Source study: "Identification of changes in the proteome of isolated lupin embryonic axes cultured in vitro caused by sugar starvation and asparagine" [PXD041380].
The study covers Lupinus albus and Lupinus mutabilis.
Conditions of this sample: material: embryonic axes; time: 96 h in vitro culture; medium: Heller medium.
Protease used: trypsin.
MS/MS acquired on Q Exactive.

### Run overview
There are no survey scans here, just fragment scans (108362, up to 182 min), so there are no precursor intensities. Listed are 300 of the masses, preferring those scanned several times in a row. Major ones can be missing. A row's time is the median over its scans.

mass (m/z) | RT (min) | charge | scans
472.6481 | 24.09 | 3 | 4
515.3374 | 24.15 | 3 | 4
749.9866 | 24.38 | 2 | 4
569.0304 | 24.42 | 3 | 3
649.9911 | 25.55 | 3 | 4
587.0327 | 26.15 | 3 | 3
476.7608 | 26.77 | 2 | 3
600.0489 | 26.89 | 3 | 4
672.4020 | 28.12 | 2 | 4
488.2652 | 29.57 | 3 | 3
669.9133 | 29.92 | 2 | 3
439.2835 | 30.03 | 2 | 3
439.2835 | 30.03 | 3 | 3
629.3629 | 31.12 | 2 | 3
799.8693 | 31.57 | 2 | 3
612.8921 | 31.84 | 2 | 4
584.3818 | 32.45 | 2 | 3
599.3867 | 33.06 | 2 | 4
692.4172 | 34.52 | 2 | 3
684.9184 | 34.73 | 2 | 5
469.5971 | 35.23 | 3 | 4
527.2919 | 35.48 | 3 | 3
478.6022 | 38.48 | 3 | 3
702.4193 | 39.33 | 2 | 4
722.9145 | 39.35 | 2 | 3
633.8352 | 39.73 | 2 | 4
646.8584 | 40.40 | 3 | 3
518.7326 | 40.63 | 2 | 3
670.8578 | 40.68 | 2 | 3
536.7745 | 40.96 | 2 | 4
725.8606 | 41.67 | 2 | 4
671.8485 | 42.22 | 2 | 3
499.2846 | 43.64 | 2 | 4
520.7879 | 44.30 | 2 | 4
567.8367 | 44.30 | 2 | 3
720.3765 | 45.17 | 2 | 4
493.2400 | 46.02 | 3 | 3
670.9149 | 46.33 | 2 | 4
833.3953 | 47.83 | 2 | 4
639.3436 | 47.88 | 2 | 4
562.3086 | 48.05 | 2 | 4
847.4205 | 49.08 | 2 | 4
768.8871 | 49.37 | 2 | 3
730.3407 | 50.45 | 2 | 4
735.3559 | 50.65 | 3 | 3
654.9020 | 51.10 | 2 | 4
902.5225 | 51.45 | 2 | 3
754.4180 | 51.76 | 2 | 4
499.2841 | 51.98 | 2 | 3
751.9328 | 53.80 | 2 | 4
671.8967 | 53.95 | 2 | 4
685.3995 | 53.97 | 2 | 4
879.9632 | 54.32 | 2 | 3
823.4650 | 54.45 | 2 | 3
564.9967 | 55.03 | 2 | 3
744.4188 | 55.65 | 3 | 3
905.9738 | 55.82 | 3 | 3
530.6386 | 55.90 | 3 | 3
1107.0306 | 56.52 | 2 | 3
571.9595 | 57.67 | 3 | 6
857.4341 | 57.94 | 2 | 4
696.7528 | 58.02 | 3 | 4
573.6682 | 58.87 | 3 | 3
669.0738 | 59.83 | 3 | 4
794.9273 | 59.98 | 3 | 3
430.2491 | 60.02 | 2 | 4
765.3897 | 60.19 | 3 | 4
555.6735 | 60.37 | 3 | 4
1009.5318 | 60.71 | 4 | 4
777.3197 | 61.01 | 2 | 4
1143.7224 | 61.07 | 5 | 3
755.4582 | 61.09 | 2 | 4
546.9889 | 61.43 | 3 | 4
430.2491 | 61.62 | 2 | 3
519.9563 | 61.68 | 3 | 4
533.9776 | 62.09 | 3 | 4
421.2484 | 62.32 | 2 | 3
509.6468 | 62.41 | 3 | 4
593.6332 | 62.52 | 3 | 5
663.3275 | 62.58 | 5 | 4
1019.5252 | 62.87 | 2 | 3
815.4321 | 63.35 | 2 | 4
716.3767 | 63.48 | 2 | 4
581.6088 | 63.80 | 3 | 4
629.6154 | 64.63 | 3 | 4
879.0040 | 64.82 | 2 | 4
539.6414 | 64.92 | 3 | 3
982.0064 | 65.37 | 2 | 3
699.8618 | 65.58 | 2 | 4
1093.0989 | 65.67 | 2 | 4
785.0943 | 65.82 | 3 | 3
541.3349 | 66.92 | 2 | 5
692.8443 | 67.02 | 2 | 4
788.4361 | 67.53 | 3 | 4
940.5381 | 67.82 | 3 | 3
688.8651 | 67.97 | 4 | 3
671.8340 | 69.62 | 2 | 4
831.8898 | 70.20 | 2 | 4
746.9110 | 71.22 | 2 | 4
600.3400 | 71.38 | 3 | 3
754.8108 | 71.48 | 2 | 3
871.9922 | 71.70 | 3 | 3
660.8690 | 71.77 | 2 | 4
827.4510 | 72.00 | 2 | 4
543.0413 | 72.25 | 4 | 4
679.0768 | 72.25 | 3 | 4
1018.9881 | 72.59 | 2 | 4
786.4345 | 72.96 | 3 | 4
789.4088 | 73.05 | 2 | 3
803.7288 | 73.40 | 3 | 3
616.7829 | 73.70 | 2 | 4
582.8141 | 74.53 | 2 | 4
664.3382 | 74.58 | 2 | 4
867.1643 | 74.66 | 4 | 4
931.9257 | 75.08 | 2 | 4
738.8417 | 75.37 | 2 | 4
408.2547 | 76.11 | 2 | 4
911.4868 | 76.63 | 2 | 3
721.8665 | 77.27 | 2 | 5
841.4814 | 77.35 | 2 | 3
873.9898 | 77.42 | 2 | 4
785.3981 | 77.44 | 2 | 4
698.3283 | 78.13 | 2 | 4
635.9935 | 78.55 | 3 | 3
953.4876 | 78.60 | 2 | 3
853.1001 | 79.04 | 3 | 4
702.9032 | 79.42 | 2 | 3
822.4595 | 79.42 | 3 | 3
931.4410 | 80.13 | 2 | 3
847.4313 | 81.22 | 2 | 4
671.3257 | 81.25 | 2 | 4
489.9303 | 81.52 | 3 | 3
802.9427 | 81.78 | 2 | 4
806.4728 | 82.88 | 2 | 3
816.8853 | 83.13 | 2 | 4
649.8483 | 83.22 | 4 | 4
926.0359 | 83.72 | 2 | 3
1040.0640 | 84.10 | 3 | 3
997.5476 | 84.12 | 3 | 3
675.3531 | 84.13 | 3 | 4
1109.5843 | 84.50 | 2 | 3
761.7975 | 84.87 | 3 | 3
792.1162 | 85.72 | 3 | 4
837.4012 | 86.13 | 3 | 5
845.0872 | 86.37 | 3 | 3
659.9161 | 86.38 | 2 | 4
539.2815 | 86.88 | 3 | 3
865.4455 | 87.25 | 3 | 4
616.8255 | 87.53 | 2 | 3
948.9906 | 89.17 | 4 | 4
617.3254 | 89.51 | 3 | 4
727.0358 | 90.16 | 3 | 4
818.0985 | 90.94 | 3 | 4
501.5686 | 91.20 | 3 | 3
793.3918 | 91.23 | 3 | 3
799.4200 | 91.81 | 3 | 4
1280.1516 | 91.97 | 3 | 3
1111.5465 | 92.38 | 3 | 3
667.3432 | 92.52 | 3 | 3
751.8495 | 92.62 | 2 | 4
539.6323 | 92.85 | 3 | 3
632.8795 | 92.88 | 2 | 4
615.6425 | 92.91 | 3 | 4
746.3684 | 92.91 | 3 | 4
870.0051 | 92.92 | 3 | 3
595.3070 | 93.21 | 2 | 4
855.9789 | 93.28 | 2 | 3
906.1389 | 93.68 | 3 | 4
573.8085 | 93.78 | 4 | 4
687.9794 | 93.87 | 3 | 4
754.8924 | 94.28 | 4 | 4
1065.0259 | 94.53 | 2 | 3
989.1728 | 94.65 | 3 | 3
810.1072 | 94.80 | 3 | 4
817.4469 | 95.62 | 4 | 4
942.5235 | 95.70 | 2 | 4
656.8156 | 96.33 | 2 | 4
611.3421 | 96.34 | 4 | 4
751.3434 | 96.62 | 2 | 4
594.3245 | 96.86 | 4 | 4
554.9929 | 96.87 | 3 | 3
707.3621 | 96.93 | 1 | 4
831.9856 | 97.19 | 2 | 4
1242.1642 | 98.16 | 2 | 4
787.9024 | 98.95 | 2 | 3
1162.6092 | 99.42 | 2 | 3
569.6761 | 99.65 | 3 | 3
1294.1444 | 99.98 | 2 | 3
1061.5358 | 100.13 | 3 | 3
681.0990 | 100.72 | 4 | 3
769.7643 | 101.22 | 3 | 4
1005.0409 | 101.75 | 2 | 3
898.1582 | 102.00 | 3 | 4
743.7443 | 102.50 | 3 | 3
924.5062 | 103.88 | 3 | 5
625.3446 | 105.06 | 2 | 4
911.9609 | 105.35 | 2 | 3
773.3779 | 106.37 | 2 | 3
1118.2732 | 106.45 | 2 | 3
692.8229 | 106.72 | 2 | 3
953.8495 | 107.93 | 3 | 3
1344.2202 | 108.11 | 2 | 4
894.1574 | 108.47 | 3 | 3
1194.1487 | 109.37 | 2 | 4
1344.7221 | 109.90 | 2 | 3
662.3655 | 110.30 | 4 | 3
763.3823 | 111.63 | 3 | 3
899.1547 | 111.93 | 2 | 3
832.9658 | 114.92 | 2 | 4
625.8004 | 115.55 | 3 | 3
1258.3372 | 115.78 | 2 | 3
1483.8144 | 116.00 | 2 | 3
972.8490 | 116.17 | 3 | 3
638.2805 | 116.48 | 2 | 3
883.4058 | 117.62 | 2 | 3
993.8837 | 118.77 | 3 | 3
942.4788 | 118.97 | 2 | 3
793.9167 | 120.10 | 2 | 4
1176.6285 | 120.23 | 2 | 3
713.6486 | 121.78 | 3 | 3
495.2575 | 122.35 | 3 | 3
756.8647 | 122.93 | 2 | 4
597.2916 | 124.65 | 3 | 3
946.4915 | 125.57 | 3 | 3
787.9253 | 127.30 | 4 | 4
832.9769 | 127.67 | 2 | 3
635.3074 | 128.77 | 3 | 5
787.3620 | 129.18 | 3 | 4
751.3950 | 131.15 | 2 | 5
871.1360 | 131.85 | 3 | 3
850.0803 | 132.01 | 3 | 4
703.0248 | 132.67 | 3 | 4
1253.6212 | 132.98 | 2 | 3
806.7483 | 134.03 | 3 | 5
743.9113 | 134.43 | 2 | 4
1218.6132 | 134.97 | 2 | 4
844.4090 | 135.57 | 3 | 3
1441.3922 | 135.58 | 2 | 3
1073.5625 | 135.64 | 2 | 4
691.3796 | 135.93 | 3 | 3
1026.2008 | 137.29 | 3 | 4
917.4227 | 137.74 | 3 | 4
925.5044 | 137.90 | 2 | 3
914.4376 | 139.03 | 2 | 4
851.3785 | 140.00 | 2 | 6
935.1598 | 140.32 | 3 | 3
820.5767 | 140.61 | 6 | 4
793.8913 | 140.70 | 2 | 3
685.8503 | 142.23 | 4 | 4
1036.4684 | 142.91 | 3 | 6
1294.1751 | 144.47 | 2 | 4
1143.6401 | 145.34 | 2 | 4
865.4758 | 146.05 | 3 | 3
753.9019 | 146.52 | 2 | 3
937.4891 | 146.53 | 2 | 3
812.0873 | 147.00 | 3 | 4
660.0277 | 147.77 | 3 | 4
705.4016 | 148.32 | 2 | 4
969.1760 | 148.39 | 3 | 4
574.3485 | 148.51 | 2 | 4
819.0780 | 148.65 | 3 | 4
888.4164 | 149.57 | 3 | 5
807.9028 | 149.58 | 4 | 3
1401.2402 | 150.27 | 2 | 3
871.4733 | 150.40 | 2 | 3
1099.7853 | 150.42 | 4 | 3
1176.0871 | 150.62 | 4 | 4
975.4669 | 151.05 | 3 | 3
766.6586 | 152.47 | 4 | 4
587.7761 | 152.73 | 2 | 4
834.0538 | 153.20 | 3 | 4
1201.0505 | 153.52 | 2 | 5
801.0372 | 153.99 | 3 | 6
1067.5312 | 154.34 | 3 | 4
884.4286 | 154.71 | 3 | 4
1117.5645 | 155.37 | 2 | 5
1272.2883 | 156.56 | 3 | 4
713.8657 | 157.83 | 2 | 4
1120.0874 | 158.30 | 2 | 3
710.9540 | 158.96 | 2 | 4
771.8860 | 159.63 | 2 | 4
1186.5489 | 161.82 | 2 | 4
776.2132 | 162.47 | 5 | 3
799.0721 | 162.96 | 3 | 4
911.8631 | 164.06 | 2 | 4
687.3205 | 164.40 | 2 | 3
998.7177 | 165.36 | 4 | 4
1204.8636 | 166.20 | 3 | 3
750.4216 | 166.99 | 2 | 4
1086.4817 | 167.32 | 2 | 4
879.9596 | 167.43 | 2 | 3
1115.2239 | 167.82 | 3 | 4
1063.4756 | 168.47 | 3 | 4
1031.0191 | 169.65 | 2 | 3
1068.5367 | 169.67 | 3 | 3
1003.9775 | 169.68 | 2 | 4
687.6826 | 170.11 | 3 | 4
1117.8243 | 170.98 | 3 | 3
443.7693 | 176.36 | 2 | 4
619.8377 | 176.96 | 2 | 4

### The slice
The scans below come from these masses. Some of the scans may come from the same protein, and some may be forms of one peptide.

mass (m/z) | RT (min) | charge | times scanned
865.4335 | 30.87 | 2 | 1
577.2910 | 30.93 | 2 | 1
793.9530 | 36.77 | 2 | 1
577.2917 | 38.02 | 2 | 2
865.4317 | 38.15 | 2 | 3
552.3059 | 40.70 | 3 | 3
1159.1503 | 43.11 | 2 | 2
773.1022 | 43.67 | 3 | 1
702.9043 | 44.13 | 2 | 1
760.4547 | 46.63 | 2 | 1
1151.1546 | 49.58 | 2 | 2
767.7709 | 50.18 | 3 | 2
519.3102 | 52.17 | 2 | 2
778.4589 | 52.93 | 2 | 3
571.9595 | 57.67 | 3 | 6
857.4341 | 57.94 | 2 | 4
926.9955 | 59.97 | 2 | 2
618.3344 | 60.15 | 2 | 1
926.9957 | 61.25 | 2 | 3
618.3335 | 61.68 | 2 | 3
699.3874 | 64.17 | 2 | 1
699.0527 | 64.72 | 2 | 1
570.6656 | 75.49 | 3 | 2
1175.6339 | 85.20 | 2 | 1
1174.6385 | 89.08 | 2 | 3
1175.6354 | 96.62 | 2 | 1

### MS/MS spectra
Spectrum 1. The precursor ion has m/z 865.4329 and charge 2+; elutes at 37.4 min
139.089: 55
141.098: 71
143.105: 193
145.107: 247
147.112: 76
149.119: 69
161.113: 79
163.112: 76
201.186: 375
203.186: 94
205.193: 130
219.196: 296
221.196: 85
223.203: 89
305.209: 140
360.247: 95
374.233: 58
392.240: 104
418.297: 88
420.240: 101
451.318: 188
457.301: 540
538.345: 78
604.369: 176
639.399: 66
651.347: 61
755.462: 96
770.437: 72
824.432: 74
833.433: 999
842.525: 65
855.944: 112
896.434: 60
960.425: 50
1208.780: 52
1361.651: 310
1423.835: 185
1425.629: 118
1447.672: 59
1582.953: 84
Ions assigned: b1 = 392.240, y1 = 451.318, y2 = 538.345, y3 = 639.399, y4 = 770.437, p-CH4SO++ = 833.433, b5-CH4SO = 896.434, b5 = 960.425
Sequence: [iTRAQ8plex]-SM[Oxidation]YEEMTSK[iTRAQ8plex]
Certainty: 0.90
Source protein: Adenosine kinase (Lalb_Chr21g0314931, A0A6A4NDE3, Lupinus albus)

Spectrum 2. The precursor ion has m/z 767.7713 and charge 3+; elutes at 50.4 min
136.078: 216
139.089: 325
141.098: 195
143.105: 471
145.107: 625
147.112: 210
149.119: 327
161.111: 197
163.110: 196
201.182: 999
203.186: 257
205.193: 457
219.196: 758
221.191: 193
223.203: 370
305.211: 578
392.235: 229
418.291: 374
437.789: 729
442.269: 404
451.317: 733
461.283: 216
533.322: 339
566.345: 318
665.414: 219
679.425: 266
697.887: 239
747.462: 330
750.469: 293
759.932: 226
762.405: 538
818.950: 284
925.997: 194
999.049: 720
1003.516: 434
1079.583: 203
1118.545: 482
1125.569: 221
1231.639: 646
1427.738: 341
Ions assigned: intact tag = 305.211, b2++ = 437.789, b1 = 442.269, y1 = 451.317, y3 = 665.414, b6++ = 697.887, b7++ = 762.405, b8++ = 818.950, b10++ = 925.997, y9 = 1427.738
Sequence: [iTRAQ8plex]-HK[iTRAQ8plex]PMYEEIAE[Methyl]K[iTRAQ8plex]
Certainty: 0.90
Source protein: a variant or close relative of Adenosine kinase (Lalb_Chr21g0314931, A0A6A4NDE3, Lupinus albus)

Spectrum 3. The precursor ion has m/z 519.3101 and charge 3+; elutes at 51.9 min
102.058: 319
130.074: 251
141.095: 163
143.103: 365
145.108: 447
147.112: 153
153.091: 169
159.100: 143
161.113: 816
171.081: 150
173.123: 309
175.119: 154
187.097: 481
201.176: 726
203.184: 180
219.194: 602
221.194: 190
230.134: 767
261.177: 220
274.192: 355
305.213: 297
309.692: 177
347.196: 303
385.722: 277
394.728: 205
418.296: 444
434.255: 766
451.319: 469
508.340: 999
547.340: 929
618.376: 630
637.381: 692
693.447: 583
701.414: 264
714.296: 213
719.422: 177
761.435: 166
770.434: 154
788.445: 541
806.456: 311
Ions assigned: intact tag = 305.213, b1 = 434.255, y1 = 451.319, y2 = 508.340, b2 = 547.340, b3 = 618.376, y3 = 637.381, b4-H2O = 701.414, b4 = 719.422, b5-H2O = 788.445, b5 = 806.456
Sequence: [iTRAQ8plex]-ELATSIEGK[iTRAQ8plex]
Certainty: 0.99
Source protein: T-complex protein 1 subunit eta (Lalb_Chr04g0249751, A0A6A4QN67, Lupinus albus)

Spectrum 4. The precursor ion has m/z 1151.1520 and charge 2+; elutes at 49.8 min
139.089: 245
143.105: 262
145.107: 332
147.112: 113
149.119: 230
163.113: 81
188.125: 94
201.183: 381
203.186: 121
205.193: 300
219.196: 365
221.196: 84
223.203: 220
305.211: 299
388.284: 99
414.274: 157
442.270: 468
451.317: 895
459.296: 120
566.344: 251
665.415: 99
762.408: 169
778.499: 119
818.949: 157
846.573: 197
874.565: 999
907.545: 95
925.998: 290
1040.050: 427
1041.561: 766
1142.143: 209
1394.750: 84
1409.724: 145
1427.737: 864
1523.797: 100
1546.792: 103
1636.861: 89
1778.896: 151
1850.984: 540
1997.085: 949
The same neutral mass as scan 2, in a different charge state. Shared peaks include that scan's b1, b7++, b8++, b10++, y1, y3 and y9.
Ions assigned: intact tag = 305.211, a1 = 414.274, b1 = 442.270, y1 = 451.317, y3 = 665.415, b7++ = 762.408, y4 = 778.499, b8++ = 818.949, a2 = 846.573, b2 = 874.565, y5 = 907.545, b10++ = 925.998, p-H2O++ = 1142.143, y9-H2O = 1409.724, y9 = 1427.737, b7 = 1523.797, b10 = 1850.984
Sequence: [iTRAQ8plex]-HK[iTRAQ8plex]PMYEEIAE[Methyl]K[iTRAQ8plex]
Certainty: 0.90
Source protein: a variant or close relative of Adenosine kinase (Lalb_Chr21g0314931, A0A6A4NDE3, Lupinus albus)

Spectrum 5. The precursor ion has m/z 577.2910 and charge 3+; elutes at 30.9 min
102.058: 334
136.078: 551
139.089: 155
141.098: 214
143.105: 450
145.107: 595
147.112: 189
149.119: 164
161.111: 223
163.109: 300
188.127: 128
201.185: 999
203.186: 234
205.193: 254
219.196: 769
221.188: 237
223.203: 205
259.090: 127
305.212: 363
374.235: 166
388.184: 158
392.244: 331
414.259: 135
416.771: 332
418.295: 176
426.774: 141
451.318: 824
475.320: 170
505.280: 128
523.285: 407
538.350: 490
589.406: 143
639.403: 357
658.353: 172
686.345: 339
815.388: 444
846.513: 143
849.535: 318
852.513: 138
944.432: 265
The same neutral mass as scan 1, in a different charge state, but 6 min earlier. A modification may sit on another residue here, which would move the fragments between the two sites. Shared peaks include scan 1's b1, y1, y2 and y3.
Ions assigned: intact tag = 305.212, b1 = 392.244, y1 = 451.318, b2 = 523.285, y2 = 538.350, y3 = 639.403, a3 = 658.353, b3 = 686.345, b4 = 815.388, b5 = 944.432
Sequence: [iTRAQ8plex]-SMYEEM[Oxidation]TSK[iTRAQ8plex]
Certainty: 0.99
Source protein: Adenosine kinase (Lalb_Chr21g0314931, A0A6A4NDE3, Lupinus albus)

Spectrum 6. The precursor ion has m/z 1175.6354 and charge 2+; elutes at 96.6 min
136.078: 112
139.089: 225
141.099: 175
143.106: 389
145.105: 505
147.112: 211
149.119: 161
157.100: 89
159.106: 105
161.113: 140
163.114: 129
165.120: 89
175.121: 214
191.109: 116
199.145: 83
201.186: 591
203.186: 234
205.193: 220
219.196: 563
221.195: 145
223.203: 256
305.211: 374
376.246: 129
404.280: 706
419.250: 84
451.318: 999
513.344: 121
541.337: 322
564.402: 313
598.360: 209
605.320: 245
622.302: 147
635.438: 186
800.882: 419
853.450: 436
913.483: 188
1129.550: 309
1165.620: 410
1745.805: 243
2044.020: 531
Ions assigned: intact tag = 305.211, b1 = 404.280, y1 = 451.318, a2 = 513.344, b2 = 541.337, y2 = 564.402, b3 = 598.360, y3 = 635.438, b5 = 913.483, b7 = 1129.550
Sequence: [iTRAQ8plex]-VHGWETDDVEEIALK[iTRAQ8plex] at M+1
Certainty: 0.99
Source protein: Adenosine kinase (Lalb_Chr21g0314931, A0A6A4NDE3, Lupinus albus) (or a close relative)

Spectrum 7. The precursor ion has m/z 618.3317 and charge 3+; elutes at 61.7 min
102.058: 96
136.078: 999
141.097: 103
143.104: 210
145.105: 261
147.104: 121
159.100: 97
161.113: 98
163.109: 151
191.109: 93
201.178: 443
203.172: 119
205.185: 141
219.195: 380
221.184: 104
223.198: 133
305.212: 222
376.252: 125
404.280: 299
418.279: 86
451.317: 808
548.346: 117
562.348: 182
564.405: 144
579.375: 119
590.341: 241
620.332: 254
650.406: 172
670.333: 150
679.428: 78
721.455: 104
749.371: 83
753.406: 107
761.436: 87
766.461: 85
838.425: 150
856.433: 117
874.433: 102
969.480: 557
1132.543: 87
Ions assigned: intact tag = 305.212, b1 = 404.280, y1 = 451.317, a3 = 562.348, y2 = 579.375, b3 = 590.341, y3 = 650.406, y4 = 721.455, b4 = 753.406, b6 = 969.480, b7 = 1132.543
Sequence: [iTRAQ8plex]-VGEYTDYAAQK[iTRAQ8plex]
Certainty: 0.99
Source protein: Putative Late embryogenesis abundant protein LEA (Lalb_Chr01g0018471, A0A6A5PM98, Lupinus albus)

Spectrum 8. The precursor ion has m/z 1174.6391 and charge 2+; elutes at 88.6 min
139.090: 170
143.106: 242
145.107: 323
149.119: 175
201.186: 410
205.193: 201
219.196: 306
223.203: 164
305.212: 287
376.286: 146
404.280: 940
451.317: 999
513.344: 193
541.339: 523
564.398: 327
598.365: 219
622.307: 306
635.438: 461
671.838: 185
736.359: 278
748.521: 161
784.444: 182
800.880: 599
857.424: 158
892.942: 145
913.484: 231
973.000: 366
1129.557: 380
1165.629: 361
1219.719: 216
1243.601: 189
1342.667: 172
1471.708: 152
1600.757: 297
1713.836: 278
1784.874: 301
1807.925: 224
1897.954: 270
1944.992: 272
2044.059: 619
Ions assigned: intact tag = 305.212, a1 = 376.286, b1 = 404.280, y1 = 451.317, a2 = 513.344, b2 = 541.339, y2 = 564.398, b3 = 598.365, b8++ = 622.307, y3 = 635.438, b9++ = 671.838, b10++ = 736.359, y4 = 748.521, b4 = 784.444, b11++ = 800.880, b12++ = 857.424, b13++ = 892.942, b5 = 913.484, y14++ = 973.000, b7 = 1129.557, p-H2O++ = 1165.629, y8 = 1219.719, b8 = 1243.601, b9 = 1342.667, b10 = 1471.708, b11 = 1600.757, b12 = 1713.836, b13 = 1784.874, y13 = 1807.925, b14 = 1897.954, y14 = 1944.992
Sequence: [iTRAQ8plex]-VHGWETDNVEEIAIK[iTRAQ8plex]
Certainty: 0.90
Could also be: [iTRAQ8plex]-VHGWETDNVEEIALK[iTRAQ8plex] (0.10)
Source protein: Adenosine kinase (Lalb_Chr21g0314931, A0A6A4NDE3, Lupinus albus)

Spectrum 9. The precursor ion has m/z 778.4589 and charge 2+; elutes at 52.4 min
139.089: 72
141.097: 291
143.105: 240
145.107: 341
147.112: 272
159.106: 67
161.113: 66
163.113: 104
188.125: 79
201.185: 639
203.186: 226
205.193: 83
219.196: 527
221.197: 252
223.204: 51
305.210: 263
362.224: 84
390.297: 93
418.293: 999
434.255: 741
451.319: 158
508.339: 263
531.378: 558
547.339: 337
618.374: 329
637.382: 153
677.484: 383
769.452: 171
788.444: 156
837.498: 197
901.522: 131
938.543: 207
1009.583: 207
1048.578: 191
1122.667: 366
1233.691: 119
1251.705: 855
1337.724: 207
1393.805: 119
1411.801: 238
The same neutral mass as scan 3, at another charge. Shared peaks include that scan's b1, b2, b3, y1, y2 and y3.
Ions assigned: intact tag = 305.210, b1 = 434.255, y1 = 451.319, y2 = 508.339, b2 = 547.339, b3 = 618.374, y3 = 637.382, p-H2O++ = 769.452, b5-H2O = 788.444, y5 = 837.498, b6-H2O = 901.522, y6 = 938.543, y7 = 1009.583, b7 = 1048.578, y8 = 1122.667
Sequence: [iTRAQ8plex]-ELATSIEGK[iTRAQ8plex]
Certainty: 0.99
Source protein: T-complex protein 1 subunit eta (Lalb_Chr04g0249751, A0A6A4QN67, Lupinus albus)

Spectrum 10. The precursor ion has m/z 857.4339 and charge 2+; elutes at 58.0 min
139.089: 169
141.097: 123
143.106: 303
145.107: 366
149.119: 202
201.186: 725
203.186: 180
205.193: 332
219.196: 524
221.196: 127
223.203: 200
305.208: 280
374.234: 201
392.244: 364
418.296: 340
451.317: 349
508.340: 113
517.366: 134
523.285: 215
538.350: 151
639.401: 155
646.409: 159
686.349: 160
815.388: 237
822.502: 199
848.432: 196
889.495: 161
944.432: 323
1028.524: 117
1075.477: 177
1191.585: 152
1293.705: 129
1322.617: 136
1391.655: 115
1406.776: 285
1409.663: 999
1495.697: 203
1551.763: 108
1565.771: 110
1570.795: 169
Against scan 5, this peptide measures about 16.00 Da lighter. Shared peaks include that scan's b1, b2, b3, b4, b5, y1, y2 and y3.
Ions assigned: b1 = 392.244, y1 = 451.317, b2 = 523.285, y2 = 538.350, y3 = 639.401, b3 = 686.349, b4 = 815.388, p-H2O++ = 848.432, b5 = 944.432, y6 = 1028.524, b6 = 1075.477, y7 = 1191.585, y8 = 1322.617
Sequence: [iTRAQ8plex]-SMYEEMTSK[iTRAQ8plex]
Certainty: 0.99
Source protein: Adenosine kinase (Lalb_Chr21g0314931, A0A6A4NDE3, Lupinus albus)

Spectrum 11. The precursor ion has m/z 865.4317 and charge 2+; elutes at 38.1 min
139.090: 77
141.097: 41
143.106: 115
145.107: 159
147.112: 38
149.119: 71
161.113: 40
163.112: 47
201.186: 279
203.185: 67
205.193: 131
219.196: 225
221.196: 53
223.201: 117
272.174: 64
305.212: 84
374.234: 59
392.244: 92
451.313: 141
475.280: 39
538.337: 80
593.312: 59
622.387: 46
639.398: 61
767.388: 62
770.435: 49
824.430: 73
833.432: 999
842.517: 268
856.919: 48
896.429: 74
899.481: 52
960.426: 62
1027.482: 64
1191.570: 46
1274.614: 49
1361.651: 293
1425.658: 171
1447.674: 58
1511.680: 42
Same neutral mass as scan 5, at another charge, but 7 min later. A modification may sit on another residue here, which would move the fragments between the two sites. The peaks in common include scan 5's b1, y1 and y3.
Ions assigned: intact tag = 305.212, b1 = 392.244, y1 = 451.313, b2-CH4SO = 475.280, y3 = 639.398, b4-CH4SO = 767.388, y4 = 770.435, p-CH4SO++ = 833.432, p-NH3++ = 856.919, b5-CH4SO = 896.429, y5 = 899.481, b5 = 960.426, y7 = 1191.570, y8-CH4SO = 1274.614
Sequence: [iTRAQ8plex]-SM[Oxidation]YEEMTSK[iTRAQ8plex]
Certainty: 0.90
Source protein: Adenosine kinase (Lalb_Chr21g0314931, A0A6A4NDE3, Lupinus albus)

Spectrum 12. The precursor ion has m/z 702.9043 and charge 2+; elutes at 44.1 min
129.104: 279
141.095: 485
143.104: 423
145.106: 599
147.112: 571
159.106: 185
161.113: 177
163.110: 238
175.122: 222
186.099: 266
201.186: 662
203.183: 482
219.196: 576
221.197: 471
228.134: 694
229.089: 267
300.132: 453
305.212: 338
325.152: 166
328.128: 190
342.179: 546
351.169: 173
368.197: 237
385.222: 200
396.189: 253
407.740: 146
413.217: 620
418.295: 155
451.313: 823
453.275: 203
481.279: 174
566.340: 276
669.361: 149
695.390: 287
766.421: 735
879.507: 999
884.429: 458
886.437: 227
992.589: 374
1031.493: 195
Ions assigned: b2 = 228.134, int NNA = 300.132, intact tag = 305.212, b3-NH3 = 325.152, b3 = 342.179, b4-NH3 = 396.189, b4 = 413.217, y1 = 451.313, y2 = 566.340, y3 = 695.390, y4 = 766.421, y5 = 879.507, y6 = 992.589
Sequence: LNNAILAEDK[iTRAQ8plex]
Certainty: 0.99
Source protein: Adenosine kinase (Lalb_Chr21g0314931, A0A6A4NDE3, Lupinus albus)

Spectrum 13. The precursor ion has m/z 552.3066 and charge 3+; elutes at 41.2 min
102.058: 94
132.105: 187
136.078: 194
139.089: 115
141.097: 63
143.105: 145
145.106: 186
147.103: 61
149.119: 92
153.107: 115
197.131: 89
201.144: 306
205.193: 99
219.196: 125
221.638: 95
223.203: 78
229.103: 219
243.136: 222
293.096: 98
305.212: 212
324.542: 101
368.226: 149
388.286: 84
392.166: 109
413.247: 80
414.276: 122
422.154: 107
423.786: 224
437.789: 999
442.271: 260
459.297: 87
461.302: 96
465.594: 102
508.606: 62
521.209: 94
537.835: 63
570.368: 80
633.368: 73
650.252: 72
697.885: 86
Against scan 2, this peptide measures about 646.39 Da lighter. The peaks in common include scan 2's b1, b2++ and b6++.
Ions assigned: imm. Y = 136.078, b1++ = 221.638, y2-H2O = 243.136, intact tag = 305.212, a1 = 414.276, int YEE = 422.154, b2++ = 437.789, b1 = 442.271, b5++ = 633.368, int PMYEE = 650.252, b6++ = 697.885
Sequence: [iTRAQ8plex]-HK[iTRAQ8plex]PMYEEI
Certainty: 0.90
Source protein: a variant or close relative of Adenosine kinase (Lalb_Chr21g0314931, A0A6A4NDE3, Lupinus albus)

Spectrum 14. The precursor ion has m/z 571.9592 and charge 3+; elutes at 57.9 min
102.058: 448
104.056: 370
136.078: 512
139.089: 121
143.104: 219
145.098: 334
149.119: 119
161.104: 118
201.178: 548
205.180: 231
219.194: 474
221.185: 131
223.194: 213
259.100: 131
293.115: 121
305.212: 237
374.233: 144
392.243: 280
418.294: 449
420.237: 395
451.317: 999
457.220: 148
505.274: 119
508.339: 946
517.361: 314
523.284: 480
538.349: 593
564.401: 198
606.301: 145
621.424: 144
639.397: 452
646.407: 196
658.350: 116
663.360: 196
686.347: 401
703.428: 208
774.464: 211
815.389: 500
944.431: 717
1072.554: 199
The same neutral mass as scan 10, at another charge and at about the same time. The peaks in common include that scan's b1, b2, b3, b4, b5, y1, y2 and y3.
Ions assigned: int YE = 293.115, intact tag = 305.212, b1 = 392.243, y1 = 451.317, b2-H2O = 505.274, b2 = 523.284, y2 = 538.349, y3 = 639.397, a3 = 658.350, b3 = 686.347, b4 = 815.389, b5 = 944.431
Sequence: [iTRAQ8plex]-SMYEEMTSK[iTRAQ8plex]
Certainty: 0.99
Source protein: Adenosine kinase (Lalb_Chr21g0314931, A0A6A4NDE3, Lupinus albus)

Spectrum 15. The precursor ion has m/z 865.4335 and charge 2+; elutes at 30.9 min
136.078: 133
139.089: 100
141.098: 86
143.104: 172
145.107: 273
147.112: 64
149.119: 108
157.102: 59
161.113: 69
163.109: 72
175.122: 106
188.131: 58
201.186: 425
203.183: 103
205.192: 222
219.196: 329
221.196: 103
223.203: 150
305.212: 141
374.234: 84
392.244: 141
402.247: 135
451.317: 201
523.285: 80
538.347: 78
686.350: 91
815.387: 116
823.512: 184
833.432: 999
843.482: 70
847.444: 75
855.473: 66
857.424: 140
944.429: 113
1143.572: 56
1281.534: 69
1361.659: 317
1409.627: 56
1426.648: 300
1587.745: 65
The same precursor as scan 1, but 6 min earlier. A modification may sit on another residue here, which would move the fragments between the two sites. Shared peaks include scan 1's b1, y1 and y2.
Ions assigned: imm. Y = 136.078, intact tag = 305.212, b1 = 392.244, y1 = 451.317, b2 = 523.285, y2 = 538.347, b3 = 686.350, b4 = 815.387, p-CH4SO++ = 833.432, b5 = 944.429
Sequence: [iTRAQ8plex]-SMYEEM[Oxidation]TSK[iTRAQ8plex]
Certainty: 0.99
Source protein: Adenosine kinase (Lalb_Chr21g0314931, A0A6A4NDE3, Lupinus albus)

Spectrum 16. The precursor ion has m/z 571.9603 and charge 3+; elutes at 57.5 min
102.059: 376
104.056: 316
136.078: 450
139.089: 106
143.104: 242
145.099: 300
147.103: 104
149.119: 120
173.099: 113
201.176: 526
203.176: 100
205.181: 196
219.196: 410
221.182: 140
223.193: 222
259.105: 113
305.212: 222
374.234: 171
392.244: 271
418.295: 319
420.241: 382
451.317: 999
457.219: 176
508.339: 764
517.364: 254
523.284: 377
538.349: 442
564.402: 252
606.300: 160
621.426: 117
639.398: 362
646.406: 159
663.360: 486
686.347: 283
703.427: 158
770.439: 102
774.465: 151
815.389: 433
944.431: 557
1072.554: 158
Same precursor as scan 14 and at about the same time. The peaks in common include that scan's b1, b2, b3, b4, b5, y1, y2 and y3.
Ions assigned: intact tag = 305.212, b1 = 392.244, y1 = 451.317, b2 = 523.284, y2 = 538.349, y3 = 639.398, b3 = 686.347, y4 = 770.439, b4 = 815.389, b5 = 944.431
Sequence: [iTRAQ8plex]-SMYEEMTSK[iTRAQ8plex]
Certainty: 0.99
Source protein: Adenosine kinase (Lalb_Chr21g0314931, A0A6A4NDE3, Lupinus albus)

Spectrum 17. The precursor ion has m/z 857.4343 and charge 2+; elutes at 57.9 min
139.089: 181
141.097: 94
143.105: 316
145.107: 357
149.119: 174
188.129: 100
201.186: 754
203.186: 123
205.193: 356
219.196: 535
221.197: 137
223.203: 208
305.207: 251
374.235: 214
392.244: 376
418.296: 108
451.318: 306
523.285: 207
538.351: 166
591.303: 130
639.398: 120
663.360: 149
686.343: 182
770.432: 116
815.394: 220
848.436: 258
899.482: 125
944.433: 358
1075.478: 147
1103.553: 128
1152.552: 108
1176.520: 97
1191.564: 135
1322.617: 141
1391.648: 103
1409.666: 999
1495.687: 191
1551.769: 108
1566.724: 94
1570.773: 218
Same precursor as scan 10 and at about the same time. Recurring here: scan 10's b3, b4, b5, b6, y1, y2, y3 and y8.
Ions assigned: b1 = 392.244, y1 = 451.318, b2 = 523.285, y2 = 538.351, y3 = 639.398, b3 = 686.343, y4 = 770.432, b4 = 815.394, p-H2O++ = 848.436, y5 = 899.482, b5 = 944.433, b6 = 1075.478, b7 = 1176.520, y8 = 1322.617
Sequence: [iTRAQ8plex]-SMYEEMTSK[iTRAQ8plex]
Certainty: 0.99
Source protein: Adenosine kinase (Lalb_Chr21g0314931, A0A6A4NDE3, Lupinus albus)

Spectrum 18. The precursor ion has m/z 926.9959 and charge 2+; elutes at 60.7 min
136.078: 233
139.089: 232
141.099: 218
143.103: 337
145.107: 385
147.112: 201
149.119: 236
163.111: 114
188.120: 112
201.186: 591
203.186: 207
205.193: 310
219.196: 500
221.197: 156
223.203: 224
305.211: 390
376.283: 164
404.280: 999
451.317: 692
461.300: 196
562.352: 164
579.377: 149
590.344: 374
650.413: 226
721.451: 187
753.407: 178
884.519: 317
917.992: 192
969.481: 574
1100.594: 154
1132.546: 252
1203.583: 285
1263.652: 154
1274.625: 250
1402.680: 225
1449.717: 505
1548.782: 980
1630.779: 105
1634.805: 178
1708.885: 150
The same neutral mass as scan 7, in a different charge state. Shared peaks include scan 7's b3, b4, b6, b7, y1, y2, y3 and y4.
Ions assigned: imm. Y = 136.078, intact tag = 305.211, a1 = 376.283, b1 = 404.280, y1 = 451.317, b2 = 461.300, a3 = 562.352, y2 = 579.377, b3 = 590.344, y3 = 650.413, y4 = 721.451, b4 = 753.407, y5 = 884.519, p-H2O++ = 917.992, b6 = 969.481, y7 = 1100.594, b7 = 1132.546, b8 = 1203.583, y8 = 1263.652, b9 = 1274.625, b10 = 1402.680, y10 = 1449.717
Sequence: [iTRAQ8plex]-VGEYTDYAAQK[iTRAQ8plex]
Certainty: 0.99
Source protein: Putative Late embryogenesis abundant protein LEA (Lalb_Chr01g0018471, A0A6A5PM98, Lupinus albus)

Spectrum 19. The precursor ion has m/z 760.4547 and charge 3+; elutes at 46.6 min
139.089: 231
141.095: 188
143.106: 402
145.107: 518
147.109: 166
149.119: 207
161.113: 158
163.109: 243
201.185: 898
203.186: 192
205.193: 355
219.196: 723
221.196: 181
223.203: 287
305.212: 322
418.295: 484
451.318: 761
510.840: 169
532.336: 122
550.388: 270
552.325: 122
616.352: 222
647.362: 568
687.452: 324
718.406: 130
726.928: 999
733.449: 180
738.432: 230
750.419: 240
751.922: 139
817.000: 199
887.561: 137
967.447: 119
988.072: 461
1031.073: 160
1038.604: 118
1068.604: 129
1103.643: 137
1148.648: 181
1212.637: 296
Ions assigned: intact tag = 305.212, b1 = 418.295, y1 = 451.318, y3++ = 510.840, b2 = 532.336, b3 = 647.362, b4 = 718.406, y9++ = 817.000
Sequence: [iTRAQ8plex]-LNN[Deamidated]AILAEDK[iTRAQ8plex]HK[iTRAQ8plex]
Certainty: 0.98
Source protein: Adenosine kinase (Lalb_Chr21g0314931, A0A6A4NDE3, Lupinus albus)

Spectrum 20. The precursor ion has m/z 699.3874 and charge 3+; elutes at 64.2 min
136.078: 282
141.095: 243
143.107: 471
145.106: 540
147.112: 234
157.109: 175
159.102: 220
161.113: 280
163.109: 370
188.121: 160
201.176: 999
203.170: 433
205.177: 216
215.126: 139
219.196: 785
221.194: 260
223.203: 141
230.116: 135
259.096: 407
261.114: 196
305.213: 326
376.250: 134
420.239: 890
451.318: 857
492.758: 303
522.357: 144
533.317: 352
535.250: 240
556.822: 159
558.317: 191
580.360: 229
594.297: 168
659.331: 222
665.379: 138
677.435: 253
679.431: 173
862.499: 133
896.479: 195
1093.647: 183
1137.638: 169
Ions assigned: intact tag = 305.213, y1 = 451.318, b7-H2O++ = 492.758, y2 = 580.360, b10++ = 659.331, y3 = 679.431, y7 = 1093.647
Sequence: [iTRAQ8plex]-HESSGISLSDVVEK[iTRAQ8plex] at M+1
Certainty: 0.75
Source protein: Glutaredoxin domain-containing protein (LLUT_LOCUS25211, A0AAV1XQP4, Lupinus luteus), if the peptide is right

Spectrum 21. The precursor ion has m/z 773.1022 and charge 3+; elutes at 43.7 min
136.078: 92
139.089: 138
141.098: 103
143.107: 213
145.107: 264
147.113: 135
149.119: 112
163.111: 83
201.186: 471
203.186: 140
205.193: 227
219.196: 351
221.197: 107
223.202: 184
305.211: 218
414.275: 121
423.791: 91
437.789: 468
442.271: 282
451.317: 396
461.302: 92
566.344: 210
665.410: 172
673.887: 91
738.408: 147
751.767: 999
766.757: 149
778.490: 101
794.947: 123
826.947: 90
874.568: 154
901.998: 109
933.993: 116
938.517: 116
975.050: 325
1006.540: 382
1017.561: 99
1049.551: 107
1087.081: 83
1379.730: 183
Compared with scan 2, the neutral mass is about 15.99 Da heavier. Recurring here: scan 2's b1, b2++, y1 and y3. Shifted by that mass, divided by the ion's charge: scan 2's b8++ to 826.947, b10++ to 933.993.
Ions assigned: intact tag = 305.211, a1 = 414.275, b2++ = 437.789, b1 = 442.271, y1 = 451.317, y3 = 665.410, p-CH4SO+++ = 751.767, y4 = 778.490, b8++ = 826.947, b2 = 874.568, b10++ = 933.993, y10++ = 938.517, y9-CH4SO = 1379.730
Sequence: [iTRAQ8plex]-HK[iTRAQ8plex]PM[Oxidation]YEEIAE[Methyl]K[iTRAQ8plex]
Certainty: 0.85
Source protein: a variant or close relative of Adenosine kinase (Lalb_Chr21g0314931, A0A6A4NDE3, Lupinus albus)

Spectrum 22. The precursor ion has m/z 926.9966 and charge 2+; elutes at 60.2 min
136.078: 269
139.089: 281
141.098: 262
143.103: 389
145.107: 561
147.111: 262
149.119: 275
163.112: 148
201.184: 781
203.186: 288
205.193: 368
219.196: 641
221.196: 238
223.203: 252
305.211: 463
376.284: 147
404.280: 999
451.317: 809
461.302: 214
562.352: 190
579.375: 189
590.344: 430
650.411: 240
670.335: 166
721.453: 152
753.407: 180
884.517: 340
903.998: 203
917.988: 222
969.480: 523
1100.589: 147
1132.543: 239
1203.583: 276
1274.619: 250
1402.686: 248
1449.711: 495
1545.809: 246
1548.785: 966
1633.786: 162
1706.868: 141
The same precursor as scan 18. Shared peaks include that scan's b10, y1, y2, y3, y4, y5, y7 and y10.
Ions assigned: intact tag = 305.211, a1 = 376.284, b1 = 404.280, y1 = 451.317, b2 = 461.302, a3 = 562.352, y2 = 579.375, b3 = 590.344, y3 = 650.411, y4 = 721.453, b4 = 753.407, y5 = 884.517, p-H2O++ = 917.988, b6 = 969.480, y7 = 1100.589, b7 = 1132.543, b8 = 1203.583, b9 = 1274.619, b10 = 1402.686, y10 = 1449.711
Sequence: [iTRAQ8plex]-VGEYTDYAAQK[iTRAQ8plex]
Certainty: 0.99
Source protein: Putative Late embryogenesis abundant protein LEA (Lalb_Chr01g0018471, A0A6A5PM98, Lupinus albus)

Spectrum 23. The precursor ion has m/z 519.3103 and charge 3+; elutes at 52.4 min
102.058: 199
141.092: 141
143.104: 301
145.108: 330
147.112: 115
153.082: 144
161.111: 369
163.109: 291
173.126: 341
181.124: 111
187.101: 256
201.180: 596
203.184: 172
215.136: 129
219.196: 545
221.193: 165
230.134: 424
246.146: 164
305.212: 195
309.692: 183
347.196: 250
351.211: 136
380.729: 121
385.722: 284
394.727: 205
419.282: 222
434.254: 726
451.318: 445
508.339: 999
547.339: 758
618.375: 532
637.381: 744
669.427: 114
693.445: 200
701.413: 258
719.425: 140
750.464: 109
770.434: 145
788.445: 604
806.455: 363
The same precursor as scan 3. Recurring here: scan 3's b1, b2, b3, b4, b5, y1, y2 and y3.
Ions assigned: intact tag = 305.212, b1 = 434.254, y1 = 451.318, y2 = 508.339, b2 = 547.339, b3 = 618.375, y3 = 637.381, b4-H2O = 701.413, b4 = 719.425, y4 = 750.464, b5-H2O = 788.445, b5 = 806.455
Sequence: [iTRAQ8plex]-ELATSIEGK[iTRAQ8plex]
Certainty: 0.99
Source protein: T-complex protein 1 subunit eta (Lalb_Chr04g0249751, A0A6A4QN67, Lupinus albus)

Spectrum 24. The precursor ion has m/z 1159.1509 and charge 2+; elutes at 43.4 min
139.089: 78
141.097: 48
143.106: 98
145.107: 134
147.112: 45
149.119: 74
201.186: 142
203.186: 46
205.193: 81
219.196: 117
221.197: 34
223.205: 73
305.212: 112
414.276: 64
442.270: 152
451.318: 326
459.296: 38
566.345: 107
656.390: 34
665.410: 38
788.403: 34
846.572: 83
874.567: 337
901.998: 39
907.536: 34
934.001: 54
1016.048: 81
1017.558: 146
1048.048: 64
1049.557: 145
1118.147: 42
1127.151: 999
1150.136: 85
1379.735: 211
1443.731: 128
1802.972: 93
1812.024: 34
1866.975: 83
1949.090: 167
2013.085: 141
Same neutral mass as scan 21, in a different charge state and at about the same time. The peaks in common include that scan's b1, b2, b10++, y1 and y3.
Ions assigned: intact tag = 305.212, a1 = 414.276, b1 = 442.270, y1 = 451.318, y3 = 665.410, a2 = 846.572, b2 = 874.567, y5 = 907.536, b10++ = 934.001, p-CH4SO++ = 1127.151, p-H2O++ = 1150.136, y9-CH4SO = 1379.735, y9 = 1443.731, b10-CH4SO = 1802.972, y10-CH4SO = 1812.024, b10 = 1866.975
Sequence: [iTRAQ8plex]-HK[iTRAQ8plex]PM[Oxidation]YEEIAE[Methyl]K[iTRAQ8plex]
Certainty: 0.85
Source protein: a variant or close relative of Adenosine kinase (Lalb_Chr21g0314931, A0A6A4NDE3, Lupinus albus)

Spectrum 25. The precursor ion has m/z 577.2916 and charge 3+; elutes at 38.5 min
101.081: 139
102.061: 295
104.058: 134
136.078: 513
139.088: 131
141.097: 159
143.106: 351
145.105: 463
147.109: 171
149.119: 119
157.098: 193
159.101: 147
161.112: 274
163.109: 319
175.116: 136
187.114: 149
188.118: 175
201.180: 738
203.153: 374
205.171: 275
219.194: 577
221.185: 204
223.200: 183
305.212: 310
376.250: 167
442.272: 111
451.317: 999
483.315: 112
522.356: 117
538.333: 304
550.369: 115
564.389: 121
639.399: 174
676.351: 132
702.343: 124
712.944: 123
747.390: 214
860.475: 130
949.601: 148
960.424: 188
Same neutral mass as scan 1, in a different charge state. Recurring here: that scan's b5, y1 and y3.
Ions assigned: imm. Y = 136.078, intact tag = 305.212, y1 = 451.317, y3 = 639.399, b3 = 702.343, b5 = 960.424
Sequence: [iTRAQ8plex]-SM[Oxidation]YEEMTSK[iTRAQ8plex]
Certainty: 0.98
Source protein: Adenosine kinase (Lalb_Chr21g0314931, A0A6A4NDE3, Lupinus albus)

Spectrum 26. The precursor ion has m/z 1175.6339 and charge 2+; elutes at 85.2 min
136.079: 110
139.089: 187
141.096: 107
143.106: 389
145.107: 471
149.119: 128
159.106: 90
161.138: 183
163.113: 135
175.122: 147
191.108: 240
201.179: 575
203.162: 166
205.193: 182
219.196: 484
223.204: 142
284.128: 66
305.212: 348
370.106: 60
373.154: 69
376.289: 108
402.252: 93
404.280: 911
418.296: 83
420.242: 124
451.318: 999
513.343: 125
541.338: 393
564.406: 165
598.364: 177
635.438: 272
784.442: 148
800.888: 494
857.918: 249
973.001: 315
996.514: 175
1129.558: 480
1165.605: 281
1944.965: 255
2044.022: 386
Ions assigned: intact tag = 305.212, a1 = 376.289, b1 = 404.280, y1 = 451.318, a2 = 513.343, b2 = 541.338, y2 = 564.406, b3 = 598.364, y3 = 635.438, b4 = 784.442, b12++ = 857.918, b6-H2O = 996.514, b7 = 1129.558
Sequence: [iTRAQ8plex]-VHGWETDDVEEIALK[iTRAQ8plex] at M+1
Certainty: 0.99
Source protein: Adenosine kinase (Lalb_Chr21g0314931, A0A6A4NDE3, Lupinus albus) (or a close relative)

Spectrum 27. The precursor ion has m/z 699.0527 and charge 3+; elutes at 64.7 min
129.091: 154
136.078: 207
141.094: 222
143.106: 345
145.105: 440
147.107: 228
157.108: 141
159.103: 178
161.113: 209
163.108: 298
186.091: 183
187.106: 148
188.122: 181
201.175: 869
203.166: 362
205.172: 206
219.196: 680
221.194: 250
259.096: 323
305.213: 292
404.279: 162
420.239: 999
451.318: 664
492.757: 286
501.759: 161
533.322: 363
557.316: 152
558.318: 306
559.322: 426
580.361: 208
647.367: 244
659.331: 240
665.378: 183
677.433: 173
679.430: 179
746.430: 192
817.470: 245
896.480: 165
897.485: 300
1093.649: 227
Ions assigned: intact tag = 305.213, y1 = 451.318, b7-H2O++ = 492.757, b7++ = 501.759, y2 = 580.361, b10++ = 659.331, y3 = 679.430, b6-H2O = 897.485, y7 = 1093.649
Sequence: [iTRAQ8plex]-HESSGISLSDVVEK[iTRAQ8plex]
Certainty: 0.90
Source protein: Glutaredoxin domain-containing protein (LLUT_LOCUS25211, A0AAV1XQP4, Lupinus luteus)

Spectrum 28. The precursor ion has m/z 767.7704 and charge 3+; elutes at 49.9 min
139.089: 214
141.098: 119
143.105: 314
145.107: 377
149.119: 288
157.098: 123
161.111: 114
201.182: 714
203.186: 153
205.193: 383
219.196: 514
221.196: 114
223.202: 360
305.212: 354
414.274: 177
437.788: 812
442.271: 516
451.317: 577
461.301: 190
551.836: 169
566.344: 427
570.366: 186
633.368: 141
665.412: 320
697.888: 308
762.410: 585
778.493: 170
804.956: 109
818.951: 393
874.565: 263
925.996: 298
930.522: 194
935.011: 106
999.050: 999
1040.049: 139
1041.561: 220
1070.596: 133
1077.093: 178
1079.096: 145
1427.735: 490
The same neutral mass as scan 4, at another charge and at about the same time. Shared peaks include that scan's b2, b7++, b8++, b10++, y1, y3, y4 and y9.
Ions assigned: intact tag = 305.212, a1 = 414.274, b2++ = 437.788, b1 = 442.271, y1 = 451.317, b4++ = 551.836, b5++ = 633.368, y3 = 665.412, b6++ = 697.888, b7++ = 762.410, y4 = 778.493, b8++ = 818.951, b2 = 874.565, b10++ = 925.996, y10++ = 930.522, y9 = 1427.735
Sequence: [iTRAQ8plex]-HK[iTRAQ8plex]PMYEEIAE[Methyl]K[iTRAQ8plex]
Certainty: 0.90
Source protein: a variant or close relative of Adenosine kinase (Lalb_Chr21g0314931, A0A6A4NDE3, Lupinus albus)

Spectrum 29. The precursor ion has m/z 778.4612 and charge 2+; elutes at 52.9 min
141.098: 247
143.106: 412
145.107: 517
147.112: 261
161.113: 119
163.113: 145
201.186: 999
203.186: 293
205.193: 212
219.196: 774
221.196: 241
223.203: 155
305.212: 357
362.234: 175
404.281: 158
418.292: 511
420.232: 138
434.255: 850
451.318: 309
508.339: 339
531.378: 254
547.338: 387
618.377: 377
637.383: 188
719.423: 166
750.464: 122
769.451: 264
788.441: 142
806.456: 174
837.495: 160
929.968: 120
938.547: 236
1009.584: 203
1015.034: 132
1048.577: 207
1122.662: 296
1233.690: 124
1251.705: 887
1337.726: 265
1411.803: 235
The same neutral mass as scan 3, in a different charge state. Recurring here: scan 3's b1, b2, b3, b4, b5, y1, y2 and y3.
Ions assigned: intact tag = 305.212, b1 = 434.255, y1 = 451.318, y2 = 508.339, b2 = 547.338, b3 = 618.377, y3 = 637.383, b4 = 719.423, y4 = 750.464, p-H2O++ = 769.451, b5-H2O = 788.441, b5 = 806.456, y5 = 837.495, y6 = 938.547, y7 = 1009.584, b7 = 1048.577, y8 = 1122.662
Sequence: [iTRAQ8plex]-ELATSIEGK[iTRAQ8plex]
Certainty: 0.99
Source protein: T-complex protein 1 subunit eta (Lalb_Chr04g0249751, A0A6A4QN67, Lupinus albus)

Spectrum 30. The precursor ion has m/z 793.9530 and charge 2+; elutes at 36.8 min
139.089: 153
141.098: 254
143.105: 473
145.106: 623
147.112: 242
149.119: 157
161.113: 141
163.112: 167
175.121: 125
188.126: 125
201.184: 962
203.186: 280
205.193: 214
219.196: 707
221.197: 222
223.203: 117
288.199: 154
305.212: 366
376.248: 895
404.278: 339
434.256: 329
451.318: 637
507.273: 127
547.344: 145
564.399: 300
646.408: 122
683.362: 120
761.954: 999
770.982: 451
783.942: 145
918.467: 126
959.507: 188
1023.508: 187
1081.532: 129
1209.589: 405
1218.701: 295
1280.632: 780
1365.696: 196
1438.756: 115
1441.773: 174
Ions assigned: intact tag = 305.212, b1 = 376.248, y1 = 451.318, y2 = 564.399, p-CH4SO++ = 761.954, b8-CH4SO = 959.507, b8 = 1023.508
Sequence: [iTRAQ8plex]-AM[Oxidation]AATAADIK[iTRAQ8plex]
Certainty: 0.60
Could also be: [iTRAQ8plex]-ELVDMMLK[iTRAQ8plex] (0.10)
Source protein: SHSP domain-containing protein (LLUT_LOCUS6291, A0AAV1W8D9, Lupinus luteus), if the peptide is right

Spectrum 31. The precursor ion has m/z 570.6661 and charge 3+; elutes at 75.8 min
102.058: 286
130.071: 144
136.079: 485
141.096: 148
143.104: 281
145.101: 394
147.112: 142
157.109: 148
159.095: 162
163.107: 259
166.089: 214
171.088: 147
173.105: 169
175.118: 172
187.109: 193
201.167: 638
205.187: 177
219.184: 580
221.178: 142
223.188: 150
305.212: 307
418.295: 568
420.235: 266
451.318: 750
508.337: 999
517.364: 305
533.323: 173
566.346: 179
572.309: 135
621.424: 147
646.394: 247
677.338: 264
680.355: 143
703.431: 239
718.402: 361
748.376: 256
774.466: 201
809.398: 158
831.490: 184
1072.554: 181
Compared with scan 12, this peptide measures about 305.18 Da heavier. Shared peaks include scan 12's y1 and y2. Moved by the same mass: scan 12's b2 to 533.323, b4 to 718.402.
Ions assigned: intact tag = 305.212, b1 = 418.295, y1 = 451.318, b2 = 533.323, y2 = 566.346, b4 = 718.402, b5 = 831.490
Sequence: [iTRAQ8plex]-LN[Deamidated]NAILAEDK[iTRAQ8plex]
Certainty: 0.85
Could also be: [iTRAQ8plex]-LVEGANGGSIGK[iTRAQ8plex] (0.10)
Source protein: Adenosine kinase (Lalb_Chr21g0314931, A0A6A4NDE3, Lupinus albus)

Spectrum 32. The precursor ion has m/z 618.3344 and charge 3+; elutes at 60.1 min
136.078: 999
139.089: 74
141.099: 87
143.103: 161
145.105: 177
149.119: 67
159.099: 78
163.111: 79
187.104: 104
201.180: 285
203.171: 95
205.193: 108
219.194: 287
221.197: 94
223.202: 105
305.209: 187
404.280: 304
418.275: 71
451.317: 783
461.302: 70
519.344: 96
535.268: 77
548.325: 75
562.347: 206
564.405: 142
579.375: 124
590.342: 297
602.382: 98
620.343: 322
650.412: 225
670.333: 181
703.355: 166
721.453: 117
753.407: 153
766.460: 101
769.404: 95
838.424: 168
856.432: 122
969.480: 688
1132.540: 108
The same neutral mass as scan 22, in a different charge state and at about the same time. Shared peaks include scan 22's b3, b4, b6, b7, y1, y2, y3 and y4.
Ions assigned: b1 = 404.280, y1 = 451.317, b2 = 461.302, a3 = 562.347, y2 = 579.375, b3 = 590.342, y3 = 650.412, y4 = 721.453, b4 = 753.407, b6 = 969.480, b7 = 1132.540
Sequence: [iTRAQ8plex]-VGEYTDYAAQK[iTRAQ8plex]
Certainty: 0.99
Source protein: Putative Late embryogenesis abundant protein LEA (Lalb_Chr01g0018471, A0A6A5PM98, Lupinus albus)

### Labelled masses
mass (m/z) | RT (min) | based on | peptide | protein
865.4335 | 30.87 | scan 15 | [iTRAQ8plex]-SMYEEM[Oxidation]TSK[iTRAQ8plex] | Adenosine kinase (A0A6A4NDE3)
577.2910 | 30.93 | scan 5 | [iTRAQ8plex]-SMYEEM[Oxidation]TSK[iTRAQ8plex] | Adenosine kinase (A0A6A4NDE3)
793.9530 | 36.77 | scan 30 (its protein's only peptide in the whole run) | [iTRAQ8plex]-AM[Oxidation]AATAADIK[iTRAQ8plex] (uncertain) | SHSP domain-containing protein (A0AAV1W8D9), if the peptide is right (rests on one peptide)
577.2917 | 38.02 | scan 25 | [iTRAQ8plex]-SM[Oxidation]YEEMTSK[iTRAQ8plex] | Adenosine kinase (A0A6A4NDE3)
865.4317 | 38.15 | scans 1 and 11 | [iTRAQ8plex]-SM[Oxidation]YEEMTSK[iTRAQ8plex] | Adenosine kinase (A0A6A4NDE3)
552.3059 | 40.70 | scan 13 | [iTRAQ8plex]-HK[iTRAQ8plex]PMYEEI | a variant or close relative of Adenosine kinase (A0A6A4NDE3)
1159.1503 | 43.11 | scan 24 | [iTRAQ8plex]-HK[iTRAQ8plex]PM[Oxidation]YEEIAE[Methyl]K[iTRAQ8plex] | a variant or close relative of Adenosine kinase (A0A6A4NDE3)
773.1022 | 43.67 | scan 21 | [iTRAQ8plex]-HK[iTRAQ8plex]PM[Oxidation]YEEIAE[Methyl]K[iTRAQ8plex] | a variant or close relative of Adenosine kinase (A0A6A4NDE3)
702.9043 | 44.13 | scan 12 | LNNAILAEDK[iTRAQ8plex] | Adenosine kinase (A0A6A4NDE3)
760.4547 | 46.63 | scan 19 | [iTRAQ8plex]-LNN[Deamidated]AILAEDK[iTRAQ8plex]HK[iTRAQ8plex] | Adenosine kinase (A0A6A4NDE3)
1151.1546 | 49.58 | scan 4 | [iTRAQ8plex]-HK[iTRAQ8plex]PMYEEIAE[Methyl]K[iTRAQ8plex] | a variant or close relative of Adenosine kinase (A0A6A4NDE3)
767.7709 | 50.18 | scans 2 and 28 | [iTRAQ8plex]-HK[iTRAQ8plex]PMYEEIAE[Methyl]K[iTRAQ8plex] | a variant or close relative of Adenosine kinase (A0A6A4NDE3)
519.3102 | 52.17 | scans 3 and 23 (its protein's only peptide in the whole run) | [iTRAQ8plex]-ELATSIEGK[iTRAQ8plex] | T-complex protein 1 subunit eta (A0A6A4QN67) (rests on one peptide)
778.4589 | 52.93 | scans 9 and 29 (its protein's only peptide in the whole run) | [iTRAQ8plex]-ELATSIEGK[iTRAQ8plex] | T-complex protein 1 subunit eta (A0A6A4QN67) (rests on one peptide)
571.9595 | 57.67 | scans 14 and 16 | [iTRAQ8plex]-SMYEEMTSK[iTRAQ8plex] | Adenosine kinase (A0A6A4NDE3)
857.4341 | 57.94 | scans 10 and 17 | [iTRAQ8plex]-SMYEEMTSK[iTRAQ8plex] | Adenosine kinase (A0A6A4NDE3)
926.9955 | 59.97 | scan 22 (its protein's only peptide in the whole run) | [iTRAQ8plex]-VGEYTDYAAQK[iTRAQ8plex] | Putative Late embryogenesis abundant protein LEA (A0A6A5PM98) (rests on one peptide)
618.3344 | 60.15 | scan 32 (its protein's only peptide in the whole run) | [iTRAQ8plex]-VGEYTDYAAQK[iTRAQ8plex] | Putative Late embryogenesis abundant protein LEA (A0A6A5PM98) (rests on one peptide)
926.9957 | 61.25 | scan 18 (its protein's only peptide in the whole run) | [iTRAQ8plex]-VGEYTDYAAQK[iTRAQ8plex] | Putative Late embryogenesis abundant protein LEA (A0A6A5PM98) (rests on one peptide)
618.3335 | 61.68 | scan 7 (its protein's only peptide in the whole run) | [iTRAQ8plex]-VGEYTDYAAQK[iTRAQ8plex] | Putative Late embryogenesis abundant protein LEA (A0A6A5PM98) (rests on one peptide)
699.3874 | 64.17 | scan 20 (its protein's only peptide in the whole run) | [iTRAQ8plex]-HESSGISLSDVVEK[iTRAQ8plex] at M+1 (uncertain) | Glutaredoxin domain-containing protein (A0AAV1XQP4), if the peptide is right (rests on one peptide)
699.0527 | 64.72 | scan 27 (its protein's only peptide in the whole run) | [iTRAQ8plex]-HESSGISLSDVVEK[iTRAQ8plex] | Glutaredoxin domain-containing protein (A0AAV1XQP4) (rests on one peptide)
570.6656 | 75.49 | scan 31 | [iTRAQ8plex]-LN[Deamidated]NAILAEDK[iTRAQ8plex] | Adenosine kinase (A0A6A4NDE3)
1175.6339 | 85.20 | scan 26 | [iTRAQ8plex]-VHGWETDDVEEIALK[iTRAQ8plex] at M+1 | Adenosine kinase (A0A6A4NDE3) (or a close relative)
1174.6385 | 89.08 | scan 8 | [iTRAQ8plex]-VHGWETDNVEEIAIK[iTRAQ8plex] | Adenosine kinase (A0A6A4NDE3)
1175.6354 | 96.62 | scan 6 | [iTRAQ8plex]-VHGWETDDVEEIALK[iTRAQ8plex] at M+1 | Adenosine kinase (A0A6A4NDE3) (or a close relative)

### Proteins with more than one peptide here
- Scans 1, 2, 4, 5, 6, 8, 10, 11, 12, 13, 14, 15, 16, 17, 19, 21, 24, 25, 26, 28 and 31: 7 peptides of Adenosine kinase (Lalb_Chr21g0314931, A0A6A4NDE3, Lupinus albus) or of its close relatives.